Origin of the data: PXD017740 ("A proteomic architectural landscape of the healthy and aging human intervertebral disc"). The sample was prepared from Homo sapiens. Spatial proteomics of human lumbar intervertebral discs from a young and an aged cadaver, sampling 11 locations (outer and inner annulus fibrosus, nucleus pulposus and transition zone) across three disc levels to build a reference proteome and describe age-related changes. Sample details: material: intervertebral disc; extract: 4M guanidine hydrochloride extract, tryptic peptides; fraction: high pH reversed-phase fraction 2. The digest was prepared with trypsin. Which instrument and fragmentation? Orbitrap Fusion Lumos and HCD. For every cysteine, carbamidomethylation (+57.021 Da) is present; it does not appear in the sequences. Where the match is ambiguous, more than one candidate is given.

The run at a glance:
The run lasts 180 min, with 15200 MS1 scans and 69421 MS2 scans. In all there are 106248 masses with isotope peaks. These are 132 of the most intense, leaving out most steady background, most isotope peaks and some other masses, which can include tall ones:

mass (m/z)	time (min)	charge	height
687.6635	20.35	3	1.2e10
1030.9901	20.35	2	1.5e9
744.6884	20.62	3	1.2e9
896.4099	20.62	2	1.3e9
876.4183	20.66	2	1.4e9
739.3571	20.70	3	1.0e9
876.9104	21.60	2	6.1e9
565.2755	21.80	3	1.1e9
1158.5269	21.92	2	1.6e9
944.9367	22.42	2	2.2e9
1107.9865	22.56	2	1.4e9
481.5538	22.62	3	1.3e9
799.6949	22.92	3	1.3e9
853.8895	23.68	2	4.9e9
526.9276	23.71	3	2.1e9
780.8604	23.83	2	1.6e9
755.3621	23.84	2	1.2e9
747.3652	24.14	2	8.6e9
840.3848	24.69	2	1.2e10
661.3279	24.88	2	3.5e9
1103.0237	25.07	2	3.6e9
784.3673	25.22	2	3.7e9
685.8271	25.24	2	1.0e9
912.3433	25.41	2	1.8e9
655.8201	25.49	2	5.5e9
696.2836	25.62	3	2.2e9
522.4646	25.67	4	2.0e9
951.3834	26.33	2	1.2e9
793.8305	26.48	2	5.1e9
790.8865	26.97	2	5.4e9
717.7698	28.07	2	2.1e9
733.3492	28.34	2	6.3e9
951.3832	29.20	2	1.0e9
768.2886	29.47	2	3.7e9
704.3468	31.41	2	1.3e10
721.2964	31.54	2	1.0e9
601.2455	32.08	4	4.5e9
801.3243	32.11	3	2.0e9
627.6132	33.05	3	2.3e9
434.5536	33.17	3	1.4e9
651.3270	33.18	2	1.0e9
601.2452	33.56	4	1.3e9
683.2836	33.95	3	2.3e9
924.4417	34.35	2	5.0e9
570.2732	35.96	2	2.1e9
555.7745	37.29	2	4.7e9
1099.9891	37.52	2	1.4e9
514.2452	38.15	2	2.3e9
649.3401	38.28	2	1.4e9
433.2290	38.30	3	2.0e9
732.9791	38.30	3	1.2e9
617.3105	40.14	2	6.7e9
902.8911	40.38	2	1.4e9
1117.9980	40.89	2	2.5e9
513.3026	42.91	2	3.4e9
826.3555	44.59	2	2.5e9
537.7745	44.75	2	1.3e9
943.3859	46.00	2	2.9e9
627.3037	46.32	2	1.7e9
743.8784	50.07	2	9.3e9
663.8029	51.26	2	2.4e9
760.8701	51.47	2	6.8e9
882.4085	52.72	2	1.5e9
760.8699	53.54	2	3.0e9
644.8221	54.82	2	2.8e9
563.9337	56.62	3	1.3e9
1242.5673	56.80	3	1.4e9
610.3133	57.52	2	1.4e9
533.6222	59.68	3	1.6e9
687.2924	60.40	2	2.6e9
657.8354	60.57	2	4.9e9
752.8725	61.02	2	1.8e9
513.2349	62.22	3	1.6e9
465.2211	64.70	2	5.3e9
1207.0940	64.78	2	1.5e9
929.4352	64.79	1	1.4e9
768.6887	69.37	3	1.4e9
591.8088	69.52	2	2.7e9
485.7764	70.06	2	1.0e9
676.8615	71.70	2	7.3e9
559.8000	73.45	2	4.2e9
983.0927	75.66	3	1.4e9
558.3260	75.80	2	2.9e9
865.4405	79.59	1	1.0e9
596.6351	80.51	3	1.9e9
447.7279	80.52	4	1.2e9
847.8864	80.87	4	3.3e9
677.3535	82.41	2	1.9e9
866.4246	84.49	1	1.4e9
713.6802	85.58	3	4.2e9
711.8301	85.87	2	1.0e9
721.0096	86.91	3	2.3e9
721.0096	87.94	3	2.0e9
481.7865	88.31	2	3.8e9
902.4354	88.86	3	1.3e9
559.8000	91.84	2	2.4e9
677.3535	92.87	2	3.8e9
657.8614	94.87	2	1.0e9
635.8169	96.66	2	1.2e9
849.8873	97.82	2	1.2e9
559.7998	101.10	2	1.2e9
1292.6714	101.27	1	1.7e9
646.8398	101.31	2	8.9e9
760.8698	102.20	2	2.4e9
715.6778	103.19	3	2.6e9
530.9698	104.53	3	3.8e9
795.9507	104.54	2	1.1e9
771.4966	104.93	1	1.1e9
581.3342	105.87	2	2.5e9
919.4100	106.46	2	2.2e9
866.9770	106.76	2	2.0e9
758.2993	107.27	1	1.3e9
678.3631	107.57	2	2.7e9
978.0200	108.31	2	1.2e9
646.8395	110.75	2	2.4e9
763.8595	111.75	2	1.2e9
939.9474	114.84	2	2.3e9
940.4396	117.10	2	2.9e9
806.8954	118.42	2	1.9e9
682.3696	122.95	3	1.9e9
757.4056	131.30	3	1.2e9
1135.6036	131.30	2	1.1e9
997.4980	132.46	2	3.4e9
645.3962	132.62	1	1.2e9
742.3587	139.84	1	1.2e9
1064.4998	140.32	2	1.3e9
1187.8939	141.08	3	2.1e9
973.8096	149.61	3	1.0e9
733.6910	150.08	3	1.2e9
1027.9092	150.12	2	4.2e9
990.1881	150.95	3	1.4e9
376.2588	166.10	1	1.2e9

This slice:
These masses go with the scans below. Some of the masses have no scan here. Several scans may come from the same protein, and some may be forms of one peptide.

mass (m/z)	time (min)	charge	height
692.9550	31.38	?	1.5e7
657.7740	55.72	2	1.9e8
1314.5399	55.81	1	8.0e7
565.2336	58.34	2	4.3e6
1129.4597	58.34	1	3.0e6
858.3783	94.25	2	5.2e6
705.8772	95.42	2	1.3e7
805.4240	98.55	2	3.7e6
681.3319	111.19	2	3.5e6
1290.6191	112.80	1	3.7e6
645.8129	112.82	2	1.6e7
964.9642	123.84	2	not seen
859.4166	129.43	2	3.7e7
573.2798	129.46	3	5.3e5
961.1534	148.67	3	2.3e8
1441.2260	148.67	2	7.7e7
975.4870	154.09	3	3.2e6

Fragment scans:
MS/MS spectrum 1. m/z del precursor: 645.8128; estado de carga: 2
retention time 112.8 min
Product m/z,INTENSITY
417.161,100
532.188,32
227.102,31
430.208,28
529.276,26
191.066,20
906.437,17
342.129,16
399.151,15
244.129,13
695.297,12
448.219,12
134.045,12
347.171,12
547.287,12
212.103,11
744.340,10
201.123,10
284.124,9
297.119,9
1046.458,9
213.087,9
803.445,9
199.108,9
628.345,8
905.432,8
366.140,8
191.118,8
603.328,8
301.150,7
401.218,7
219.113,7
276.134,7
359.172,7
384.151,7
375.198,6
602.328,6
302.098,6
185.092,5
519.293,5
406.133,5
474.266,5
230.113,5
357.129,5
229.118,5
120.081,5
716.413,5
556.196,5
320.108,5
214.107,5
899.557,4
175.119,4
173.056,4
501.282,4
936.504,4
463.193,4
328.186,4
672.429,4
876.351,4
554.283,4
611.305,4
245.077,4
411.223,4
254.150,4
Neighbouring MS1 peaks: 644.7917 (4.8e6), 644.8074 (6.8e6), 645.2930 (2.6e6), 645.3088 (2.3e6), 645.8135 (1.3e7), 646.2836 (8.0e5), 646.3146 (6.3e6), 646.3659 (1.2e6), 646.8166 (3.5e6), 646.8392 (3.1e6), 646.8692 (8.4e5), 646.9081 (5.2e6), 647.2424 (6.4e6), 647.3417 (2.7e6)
ID: AFQTVVLDPEGD
Reliability: confident, 99%
Interpreted peaks: {"imm(F)": 120.081, "y1": 134.045, "y2-H2O": 173.056, "internal-DP-CO": 185.092, "y2": 191.066, "a2": 191.118, "internal-PE-CO": 199.108, "internal-TV": 201.123, "internal-QT-H2O": 212.103, "internal-DP": 213.087, "b2": 219.113, "internal-PE": 227.102, "internal-LD": 229.118, "internal-QT": 230.113, "internal-FQ": 276.134, "internal-PEG": 284.124, "y3-H2O": 302.098, "y3": 320.108, "internal-VLD": 328.186, "internal-DPE": 342.129, "b3": 347.171, "y4-H2O": 399.151, "y4": 417.161, "b4-H2O": 430.208, "b4": 448.219, "a5": 519.293, "b5-H2O": 529.276, "y5": 532.188, "b5": 547.287, "b6-H2O": 628.345, "y7": 744.340}

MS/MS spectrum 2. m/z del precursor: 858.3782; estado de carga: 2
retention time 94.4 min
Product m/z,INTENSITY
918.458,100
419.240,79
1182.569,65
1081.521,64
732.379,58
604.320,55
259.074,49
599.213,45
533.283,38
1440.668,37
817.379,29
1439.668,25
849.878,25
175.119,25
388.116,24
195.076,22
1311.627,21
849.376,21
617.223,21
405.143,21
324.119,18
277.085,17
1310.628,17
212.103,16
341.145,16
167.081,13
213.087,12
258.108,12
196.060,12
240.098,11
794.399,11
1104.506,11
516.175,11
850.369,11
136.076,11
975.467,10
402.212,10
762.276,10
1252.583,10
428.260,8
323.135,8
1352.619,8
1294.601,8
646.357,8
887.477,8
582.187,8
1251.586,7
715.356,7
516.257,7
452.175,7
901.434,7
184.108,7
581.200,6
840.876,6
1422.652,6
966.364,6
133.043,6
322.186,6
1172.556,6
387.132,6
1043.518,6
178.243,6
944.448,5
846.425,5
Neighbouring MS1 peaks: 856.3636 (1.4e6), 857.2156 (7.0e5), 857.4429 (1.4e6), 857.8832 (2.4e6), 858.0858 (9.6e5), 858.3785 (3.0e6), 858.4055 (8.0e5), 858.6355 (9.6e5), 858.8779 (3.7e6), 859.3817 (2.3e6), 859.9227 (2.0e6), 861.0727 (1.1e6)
ID: Q(deam)M(ox)EQTYWQANPFR
Reliability: likely, 75%
Could also be: QM(ox)EQ(deam)TYWQANPFR - unlikely, 20%; QM(ox)EQTYWQANPFR via the M+1 peak - unlikely, 5%
Interpreted peaks, taking the likeliest candidate: {"imm(Y)": 136.076, "y1": 175.119, "internal-NP-CO": 184.108, "internal-NP": 212.103, "b2-CH4SO": 213.087, "internal-EQ-H2O": 240.098, "internal-EQ": 258.108, "b2-H2O": 259.074, "b2": 277.085, "y2": 322.186, "internal-M(ox)EQ-H2O": 387.132, "b3-H2O": 388.116, "y3-NH3": 402.212, "internal-M(ox)EQ": 405.143, "y3": 419.240, "b4-H2O": 516.175, "y4-NH3": 516.257, "y4": 533.283, "y5": 604.320, "b5-H2O": 617.223, "y6-NH3": 715.356, "y6": 732.379, "parent-H2O(2+)": 849.376, "parent-H2O(2+)+i": 849.878, "y7-NH3": 901.434, "y7": 918.458, "b7-H2O": 966.364, "y8": 1081.521, "y9": 1182.569, "y10": 1310.628, "y10+i": 1311.627, "y11-NH3": 1422.652, "y11": 1439.668, "y11+i": 1440.668}

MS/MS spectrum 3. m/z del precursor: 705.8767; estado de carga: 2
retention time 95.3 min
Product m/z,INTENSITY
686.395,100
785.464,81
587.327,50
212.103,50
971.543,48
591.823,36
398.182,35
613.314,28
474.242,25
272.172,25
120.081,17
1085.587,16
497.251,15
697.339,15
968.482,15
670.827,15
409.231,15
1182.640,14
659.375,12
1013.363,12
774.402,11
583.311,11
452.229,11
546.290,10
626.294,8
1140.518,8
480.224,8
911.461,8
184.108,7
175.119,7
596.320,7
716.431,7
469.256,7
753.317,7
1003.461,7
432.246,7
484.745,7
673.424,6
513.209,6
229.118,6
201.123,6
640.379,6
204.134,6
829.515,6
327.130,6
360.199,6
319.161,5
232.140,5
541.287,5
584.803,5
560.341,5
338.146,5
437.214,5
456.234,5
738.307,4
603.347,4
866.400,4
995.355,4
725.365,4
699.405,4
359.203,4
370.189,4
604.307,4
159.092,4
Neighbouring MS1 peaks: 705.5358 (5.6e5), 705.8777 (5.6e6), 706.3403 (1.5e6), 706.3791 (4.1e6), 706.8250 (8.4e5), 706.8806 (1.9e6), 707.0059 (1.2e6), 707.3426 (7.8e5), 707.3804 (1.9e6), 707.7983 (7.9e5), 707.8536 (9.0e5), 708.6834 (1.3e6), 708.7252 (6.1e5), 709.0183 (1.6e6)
ID: IDPNWVVLNQGR
Reliability: confident, 99%
Interpreted peaks: {"imm(W)": 159.092, "y1": 175.119, "internal-PN-CO": 184.108, "a2": 201.123, "internal-PN": 212.103, "b2": 229.118, "y2": 232.140, "internal-DPN": 327.130, "y3": 360.199, "internal-PNW": 398.182, "y4-H2O": 456.234, "y4": 474.242, "internal-PNWV": 497.251, "internal-DPNW": 513.209, "y10-NH3(2+)": 583.311, "y5": 587.327, "y10(2+)": 591.823, "internal-PNWVV": 596.320, "b5": 626.294, "y6": 686.395, "b6": 725.365, "y7": 785.464, "y8": 971.543, "y9": 1085.587, "y10": 1182.640}

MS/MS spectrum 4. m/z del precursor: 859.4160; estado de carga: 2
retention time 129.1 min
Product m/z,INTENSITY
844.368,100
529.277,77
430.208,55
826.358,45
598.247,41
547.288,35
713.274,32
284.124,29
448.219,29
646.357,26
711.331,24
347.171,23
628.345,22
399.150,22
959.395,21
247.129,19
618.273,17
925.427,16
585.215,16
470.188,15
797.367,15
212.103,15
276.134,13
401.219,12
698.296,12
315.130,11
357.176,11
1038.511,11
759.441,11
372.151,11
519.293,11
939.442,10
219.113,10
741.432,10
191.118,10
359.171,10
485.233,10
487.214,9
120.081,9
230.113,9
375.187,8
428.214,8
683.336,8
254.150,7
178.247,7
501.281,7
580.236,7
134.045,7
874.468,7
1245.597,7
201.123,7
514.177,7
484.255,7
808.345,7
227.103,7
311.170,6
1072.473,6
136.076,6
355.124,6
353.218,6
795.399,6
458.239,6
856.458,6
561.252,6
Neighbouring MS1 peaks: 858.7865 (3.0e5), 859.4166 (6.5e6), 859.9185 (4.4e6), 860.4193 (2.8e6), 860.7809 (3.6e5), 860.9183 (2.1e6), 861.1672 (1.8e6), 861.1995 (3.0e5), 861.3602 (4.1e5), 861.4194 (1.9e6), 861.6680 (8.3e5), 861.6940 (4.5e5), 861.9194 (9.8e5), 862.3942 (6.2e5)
Against scan 1, the neutral mass is about 427.21 Da heavier. The peaks in common include scan 1's b2, b3, b4, b5 and y1. Moved by the same mass: scan 1's y2 to 618.273 (y6 here), y4 to 844.368 (y8 here), y5 to 959.395 (y9 here).
ID: AFQTVVLDPEGDAQID
Reliability: confident, 99%
Interpreted peaks: {"imm(F)": 120.081, "y1": 134.045, "a2": 191.118, "internal-TV": 201.123, "internal-QT-H2O": 212.103, "b2": 219.113, "internal-PE": 227.103, "internal-QT": 230.113, "y2": 247.129, "internal-FQ": 276.134, "internal-PEG": 284.124, "internal-DAQ": 315.130, "b3": 347.171, "y3-H2O": 357.176, "internal-GDAQ": 372.151, "y3": 375.187, "internal-DPEG": 399.150, "y4-H2O": 428.214, "b4-H2O": 430.208, "b4": 448.219, "internal-PEGDA": 470.188, "a5": 519.293, "b5-H2O": 529.277, "b5": 547.288, "y5": 561.252, "internal-PEGDAQ": 598.247, "y6": 618.273, "b6-H2O": 628.345, "b6": 646.357, "b7-H2O": 741.432, "b7": 759.441, "y8-H2O": 826.358, "y8": 844.368, "b8-H2O": 856.458, "b8": 874.468, "y9": 959.395, "y10": 1072.473}

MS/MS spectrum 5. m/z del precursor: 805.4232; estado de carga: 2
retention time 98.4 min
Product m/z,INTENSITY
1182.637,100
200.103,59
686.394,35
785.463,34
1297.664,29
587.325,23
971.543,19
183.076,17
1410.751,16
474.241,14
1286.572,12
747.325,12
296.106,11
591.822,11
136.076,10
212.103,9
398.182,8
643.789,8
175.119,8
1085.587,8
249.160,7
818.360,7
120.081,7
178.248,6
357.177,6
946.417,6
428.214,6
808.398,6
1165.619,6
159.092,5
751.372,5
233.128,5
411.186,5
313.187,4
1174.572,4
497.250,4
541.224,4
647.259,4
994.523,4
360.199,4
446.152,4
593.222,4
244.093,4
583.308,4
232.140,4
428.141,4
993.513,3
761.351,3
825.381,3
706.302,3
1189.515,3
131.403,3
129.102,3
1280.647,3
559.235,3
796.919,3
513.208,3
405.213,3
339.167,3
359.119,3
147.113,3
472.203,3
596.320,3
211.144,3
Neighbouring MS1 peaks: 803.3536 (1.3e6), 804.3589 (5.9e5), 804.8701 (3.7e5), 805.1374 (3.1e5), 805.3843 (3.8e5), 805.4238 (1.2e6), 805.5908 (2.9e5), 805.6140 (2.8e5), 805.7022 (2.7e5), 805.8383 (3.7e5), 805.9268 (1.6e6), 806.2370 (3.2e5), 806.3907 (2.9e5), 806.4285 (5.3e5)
Relative to scan 3, this peptide measures about 199.09 Da heavier. Recurring here: that scan's y4, y5, y6, y7, y8, y9, y10 and y10(2+). Moved by the same mass: that scan's b2 to 428.214 (b4 here), b5 to 825.381 (b7 here).
ID: AQIDPNWVVLNQGR
Reliability: confident, 99%
Interpreted peaks: {"imm(W)": 159.092, "y1": 175.119, "b2-NH3": 183.076, "b2": 200.103, "internal-PN": 212.103, "y2": 232.140, "b3": 313.187, "internal-QID": 357.177, "y3": 360.199, "internal-PNW": 398.182, "b4-NH3": 411.186, "b4": 428.214, "y4": 474.241, "internal-PNWV": 497.250, "internal-DPNW": 513.208, "y10-NH3(2+)": 583.308, "y5": 587.325, "y10(2+)": 591.822, "internal-PNWVV": 596.320, "y6": 686.394, "y7": 785.463, "parent-NH3(2+)": 796.919, "b7": 825.381, "y8": 971.543, "y9": 1085.587, "y10-NH3": 1165.619, "y10": 1182.637, "y11-NH3": 1280.647, "y11": 1297.664, "y12": 1410.751}

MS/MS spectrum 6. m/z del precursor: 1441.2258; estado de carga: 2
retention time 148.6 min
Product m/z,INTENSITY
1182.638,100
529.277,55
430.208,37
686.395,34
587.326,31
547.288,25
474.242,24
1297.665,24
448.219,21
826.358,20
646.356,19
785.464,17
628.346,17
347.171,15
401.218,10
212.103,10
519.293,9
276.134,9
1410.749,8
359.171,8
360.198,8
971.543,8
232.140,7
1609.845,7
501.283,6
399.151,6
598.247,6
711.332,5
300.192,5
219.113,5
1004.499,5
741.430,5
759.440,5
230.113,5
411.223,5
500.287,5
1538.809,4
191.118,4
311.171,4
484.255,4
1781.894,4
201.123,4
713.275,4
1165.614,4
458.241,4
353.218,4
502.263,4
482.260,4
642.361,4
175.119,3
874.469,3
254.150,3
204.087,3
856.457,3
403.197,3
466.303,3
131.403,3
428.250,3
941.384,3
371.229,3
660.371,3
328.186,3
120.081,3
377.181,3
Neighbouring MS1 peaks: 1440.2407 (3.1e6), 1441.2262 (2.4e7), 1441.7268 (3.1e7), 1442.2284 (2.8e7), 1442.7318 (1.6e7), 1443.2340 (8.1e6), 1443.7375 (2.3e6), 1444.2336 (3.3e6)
Against scan 4, this peptide measures about 1163.62 Da heavier. Shared peaks include that scan's b2, b3, b4, b5, b6, b7 and b8. Moved by the same mass: scan 4's y1 to 1297.665 (y11 here), y2 to 1410.749 (y12 here), y3 to 1538.809 (y13 here), y6 to 1781.894 (y16 here).
ID: AFQTVVLDPEGDAQIDPNWVVLNQGR
Reliability: confident, 99%
Interpreted peaks: {"imm(F)": 120.081, "y1": 175.119, "a2": 191.118, "internal-TV": 201.123, "internal-PN": 212.103, "b2": 219.113, "internal-QT": 230.113, "y2": 232.140, "internal-FQ": 276.134, "internal-TVV": 300.192, "internal-VLD": 328.186, "b3": 347.171, "internal-FQT-H2O": 359.171, "y3": 360.198, "internal-FQT": 377.181, "internal-DPEG": 399.151, "internal-QTVV": 428.250, "b4-H2O": 430.208, "b4": 448.219, "y4": 474.242, "a5": 519.293, "b5-H2O": 529.277, "b5": 547.288, "y5": 587.326, "internal-PEGDAQ": 598.247, "b6-H2O": 628.346, "b6": 646.356, "y6": 686.395, "b7-H2O": 741.430, "b7": 759.440, "y7": 785.464, "b8-H2O": 856.457, "b8": 874.469, "y8": 971.543, "y18(2+)": 1004.499, "y10-NH3": 1165.614, "y10": 1182.638, "y11": 1297.665, "y12": 1410.749, "y13": 1538.809, "y14": 1609.845, "y16": 1781.894}

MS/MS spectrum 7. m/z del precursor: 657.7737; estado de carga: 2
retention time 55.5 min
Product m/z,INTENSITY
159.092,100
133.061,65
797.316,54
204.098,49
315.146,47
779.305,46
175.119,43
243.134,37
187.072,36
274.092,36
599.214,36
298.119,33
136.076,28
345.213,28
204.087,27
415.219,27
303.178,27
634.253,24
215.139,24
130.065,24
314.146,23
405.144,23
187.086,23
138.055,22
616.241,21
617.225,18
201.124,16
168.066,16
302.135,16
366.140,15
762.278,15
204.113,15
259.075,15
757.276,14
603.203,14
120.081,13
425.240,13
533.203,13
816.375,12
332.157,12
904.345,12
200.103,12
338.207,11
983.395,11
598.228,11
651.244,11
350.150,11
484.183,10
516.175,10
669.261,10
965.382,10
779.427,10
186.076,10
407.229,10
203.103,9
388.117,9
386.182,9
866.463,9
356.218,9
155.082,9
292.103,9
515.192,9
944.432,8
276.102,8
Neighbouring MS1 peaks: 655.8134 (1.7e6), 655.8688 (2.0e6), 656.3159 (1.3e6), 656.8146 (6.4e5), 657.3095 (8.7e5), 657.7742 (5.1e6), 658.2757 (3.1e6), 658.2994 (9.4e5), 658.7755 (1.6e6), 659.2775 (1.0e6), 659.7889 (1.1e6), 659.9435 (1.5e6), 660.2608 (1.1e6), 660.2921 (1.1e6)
ID: QM(ox)EQTYWQAN
Reliability: confident, 99%
Interpreted peaks: {"y1": 133.061, "imm(Y)": 136.076, "imm(W)": 159.092, "y2-NH3": 187.072, "internal-QA": 200.103, "y2": 204.098, "b2-NH3": 259.075, "b2": 276.102, "y3-H2O": 314.146, "internal-WQ": 315.146, "y3": 332.157, "internal-YW": 350.150, "internal-WQA": 386.182, "b3-NH3": 388.117, "b3": 405.144, "b4-H2O": 515.192, "b4-NH3": 516.175, "b4": 533.203, "b5-H2O": 616.241, "b5-NH3": 617.225, "b5": 634.253, "b6-H2O": 779.305, "b6": 797.316, "b7-H2O": 965.382, "b7": 983.395}

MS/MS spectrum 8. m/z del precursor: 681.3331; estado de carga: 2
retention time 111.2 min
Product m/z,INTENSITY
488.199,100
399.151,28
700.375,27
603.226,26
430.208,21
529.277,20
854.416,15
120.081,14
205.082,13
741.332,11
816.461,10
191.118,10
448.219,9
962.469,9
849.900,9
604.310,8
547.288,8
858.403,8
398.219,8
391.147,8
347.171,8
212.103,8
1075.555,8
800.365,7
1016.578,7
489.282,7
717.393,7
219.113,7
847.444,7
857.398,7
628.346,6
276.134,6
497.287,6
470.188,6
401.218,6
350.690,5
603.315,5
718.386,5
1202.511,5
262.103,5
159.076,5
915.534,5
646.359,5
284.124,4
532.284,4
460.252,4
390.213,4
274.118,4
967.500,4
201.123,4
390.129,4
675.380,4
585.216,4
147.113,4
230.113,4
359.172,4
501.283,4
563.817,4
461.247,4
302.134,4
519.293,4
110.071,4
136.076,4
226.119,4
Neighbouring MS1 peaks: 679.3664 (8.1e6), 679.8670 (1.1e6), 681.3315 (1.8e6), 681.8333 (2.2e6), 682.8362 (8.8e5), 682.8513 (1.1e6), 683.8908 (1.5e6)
Compared with scan 1, the neutral mass is about 71.04 Da heavier. Recurring here: that scan's b2, b3, b4 and b5. Shifted by that mass: that scan's y1 to 205.082 (y2 here), y2 to 262.103 (y3 here), y3 to 391.147 (y4 here), y4 to 488.199 (y5 here), y5 to 603.226 (y6 here).
ID: AFQTVVLDPEGDA
Reliability: confident, 99%
Interpreted peaks: {"imm(F)": 120.081, "a2": 191.118, "internal-TV": 201.123, "y2": 205.082, "internal-QT-H2O": 212.103, "b2": 219.113, "internal-QT": 230.113, "y3": 262.103, "internal-FQ": 276.134, "internal-PEG": 284.124, "b3": 347.171, "y4": 391.147, "internal-DPEG": 399.151, "b4-H2O": 430.208, "b4": 448.219, "y5-H2O": 470.188, "y5": 488.199, "a5": 519.293, "b5-H2O": 529.277, "b5": 547.288, "y6-H2O": 585.216, "y6": 603.226, "b6-H2O": 628.346, "b6": 646.359}

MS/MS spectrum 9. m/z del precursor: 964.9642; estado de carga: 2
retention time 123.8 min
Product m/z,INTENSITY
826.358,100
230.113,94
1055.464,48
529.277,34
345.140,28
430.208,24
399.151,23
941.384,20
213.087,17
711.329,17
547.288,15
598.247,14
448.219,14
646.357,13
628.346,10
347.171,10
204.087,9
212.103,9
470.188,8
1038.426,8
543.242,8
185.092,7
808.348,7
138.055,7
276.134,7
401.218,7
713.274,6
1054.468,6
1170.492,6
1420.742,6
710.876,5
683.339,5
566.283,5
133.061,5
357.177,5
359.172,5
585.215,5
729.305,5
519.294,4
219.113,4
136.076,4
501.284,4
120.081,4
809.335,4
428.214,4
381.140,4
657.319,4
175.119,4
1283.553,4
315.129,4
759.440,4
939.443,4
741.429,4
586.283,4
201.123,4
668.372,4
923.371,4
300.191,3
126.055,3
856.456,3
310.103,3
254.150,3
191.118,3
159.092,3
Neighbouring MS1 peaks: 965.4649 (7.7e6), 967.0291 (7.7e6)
Relative to scan 4, this peptide measures about 211.10 Da heavier. The peaks in common include that scan's b2, b3, b4, b5, b6 and b7. Shifted by that mass: scan 4's y1 to 345.140 (y3 here), y3 to 586.283 (y5 here), y8 to 1055.464 (y10 here), y9 to 1170.492 (y11 here).
ID: AFQTVVLDPEGDAQIDPN
Reliability: confident, 99%
Interpreted peaks: {"imm(F)": 120.081, "y1": 133.061, "a2": 191.118, "internal-TV": 201.123, "y2-H2O": 212.103, "y2-NH3": 213.087, "b2": 219.113, "y2": 230.113, "internal-FQ": 276.134, "internal-TVV": 300.191, "internal-DAQ": 315.129, "y3": 345.140, "b3": 347.171, "internal-QID": 357.177, "internal-DPEG": 399.151, "internal-DAQI": 428.214, "b4-H2O": 430.208, "b4": 448.219, "internal-PEGDA": 470.188, "a5": 519.294, "b5-H2O": 529.277, "b5": 547.288, "y5": 586.283, "internal-PEGDAQ": 598.247, "b6-H2O": 628.346, "b6": 646.357, "y6": 657.319, "b7-H2O": 741.429, "b7": 759.440, "b8-H2O": 856.456, "y9-NH3": 941.384, "y10": 1055.464, "y11": 1170.492}

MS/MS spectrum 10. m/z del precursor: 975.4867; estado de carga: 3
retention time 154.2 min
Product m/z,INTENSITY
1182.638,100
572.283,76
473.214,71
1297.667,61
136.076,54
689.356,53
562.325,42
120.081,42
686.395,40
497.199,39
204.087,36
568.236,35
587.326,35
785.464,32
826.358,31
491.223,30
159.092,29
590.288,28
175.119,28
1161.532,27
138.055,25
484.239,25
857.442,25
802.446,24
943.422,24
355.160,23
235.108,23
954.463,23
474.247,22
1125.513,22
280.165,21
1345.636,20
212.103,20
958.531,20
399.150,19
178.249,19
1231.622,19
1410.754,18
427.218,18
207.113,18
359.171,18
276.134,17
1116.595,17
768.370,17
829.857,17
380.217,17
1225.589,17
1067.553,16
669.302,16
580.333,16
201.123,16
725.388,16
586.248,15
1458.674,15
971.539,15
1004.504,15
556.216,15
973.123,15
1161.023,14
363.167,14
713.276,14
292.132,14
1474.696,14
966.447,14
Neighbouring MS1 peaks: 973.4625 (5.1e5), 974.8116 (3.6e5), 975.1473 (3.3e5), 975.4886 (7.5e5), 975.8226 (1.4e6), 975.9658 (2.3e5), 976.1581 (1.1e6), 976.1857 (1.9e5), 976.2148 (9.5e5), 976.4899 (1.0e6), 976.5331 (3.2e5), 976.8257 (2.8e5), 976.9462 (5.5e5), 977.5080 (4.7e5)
Relative to scan 6, this peptide measures about 43.00 Da heavier. Recurring here: that scan's y5, y6, y7, y8, y10, y11, y12 and y18(2+). Shifted by that mass: that scan's b4 to 491.223, b5 to 590.288, b6 to 689.356, b7 to 802.446.
ID: (carb)-AFQTVVLDPEGDAQIDPNWVVLNQGR
Reliability: likely, 80%
Interpreted peaks: {"imm(F)": 120.081, "imm(W)": 159.092, "y1": 175.119, "internal-TV": 201.123, "internal-PN": 212.103, "internal-FQ": 276.134, "internal-DPEG": 399.150, "b4-H2O": 473.214, "y4": 474.247, "b4": 491.223, "b5-H2O": 572.283, "y5": 587.326, "b5": 590.288, "y6": 686.395, "b6": 689.356, "y7": 785.464, "b7": 802.446, "y8": 971.539, "y18(2+)": 1004.504, "y10": 1182.638, "y11": 1297.667, "y12": 1410.754}

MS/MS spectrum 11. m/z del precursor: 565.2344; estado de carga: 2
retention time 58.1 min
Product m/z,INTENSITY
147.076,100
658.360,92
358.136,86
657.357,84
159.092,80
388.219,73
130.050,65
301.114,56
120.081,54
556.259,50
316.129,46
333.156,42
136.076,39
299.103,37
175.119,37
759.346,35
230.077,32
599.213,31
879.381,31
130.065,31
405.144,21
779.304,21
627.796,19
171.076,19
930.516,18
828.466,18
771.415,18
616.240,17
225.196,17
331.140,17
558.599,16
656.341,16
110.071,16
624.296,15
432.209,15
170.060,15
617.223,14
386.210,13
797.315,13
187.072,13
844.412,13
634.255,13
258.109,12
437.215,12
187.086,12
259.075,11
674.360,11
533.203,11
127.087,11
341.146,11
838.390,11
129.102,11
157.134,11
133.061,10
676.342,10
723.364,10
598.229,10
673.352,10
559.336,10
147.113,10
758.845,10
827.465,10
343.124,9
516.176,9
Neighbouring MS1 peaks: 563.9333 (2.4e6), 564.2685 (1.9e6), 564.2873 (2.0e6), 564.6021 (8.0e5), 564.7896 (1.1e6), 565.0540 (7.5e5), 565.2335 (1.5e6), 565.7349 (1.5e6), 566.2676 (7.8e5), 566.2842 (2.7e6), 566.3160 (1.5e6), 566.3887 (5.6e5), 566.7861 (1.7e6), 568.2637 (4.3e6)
Against scan 7, the neutral mass is about 185.08 Da lighter. Shared peaks include that scan's b3, b4, b5 and b6. Shifted by that mass: that scan's y3 to 147.076 (y1 here).
ID: QM(ox)EQTYWQ
Reliability: confident, 99%
Interpreted peaks: {"y1-NH3": 130.050, "imm(Y)": 136.076, "y1": 147.076, "imm(W)": 159.092, "b2-NH3": 259.075, "y2-NH3": 316.129, "y2": 333.156, "b3-CH4SO": 341.146, "b3": 405.144, "b4-NH3": 516.176, "b4": 533.203, "b5-H2O": 616.240, "b5-NH3": 617.223, "b5": 634.255, "b6-H2O": 779.304, "b6": 797.315}

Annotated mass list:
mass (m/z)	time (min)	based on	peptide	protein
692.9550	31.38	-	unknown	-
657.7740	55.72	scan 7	QM(ox)EQTYWQAN	COMP
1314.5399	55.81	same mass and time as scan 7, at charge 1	QM(ox)EQTYWQAN	COMP
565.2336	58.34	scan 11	QM(ox)EQTYWQ	COMP
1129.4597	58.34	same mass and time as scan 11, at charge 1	QM(ox)EQTYWQ	COMP
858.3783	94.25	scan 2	Q(deam)M(ox)EQTYWQANPFR (modification uncertain)	COMP
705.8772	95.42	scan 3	IDPNWVVLNQGR	COMP
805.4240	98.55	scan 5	AQIDPNWVVLNQGR	COMP
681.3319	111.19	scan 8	AFQTVVLDPEGDA	COMP
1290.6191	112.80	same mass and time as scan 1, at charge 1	AFQTVVLDPEGD	COMP
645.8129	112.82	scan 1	AFQTVVLDPEGD	COMP
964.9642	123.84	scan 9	AFQTVVLDPEGDAQIDPN	COMP
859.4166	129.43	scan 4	AFQTVVLDPEGDAQID	COMP
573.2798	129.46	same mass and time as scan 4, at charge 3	AFQTVVLDPEGDAQID	COMP
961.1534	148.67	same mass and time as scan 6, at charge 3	AFQTVVLDPEGDAQIDPNWVVLNQGR	COMP
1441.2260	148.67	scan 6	AFQTVVLDPEGDAQIDPNWVVLNQGR	COMP
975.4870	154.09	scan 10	(carb)-AFQTVVLDPEGDAQIDPNWVVLNQGR (uncertain)	COMP, if the peptide is right

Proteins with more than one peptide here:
- Scans 1, 2, 3, 4, 5, 6, 7, 8, 9 and 11: 10 peptides of Cartilage oligomeric matrix protein (COMP, P49747). These scans cover residues 533-558 and 616-628 of its 757 residues. Scan 10 may belong here too.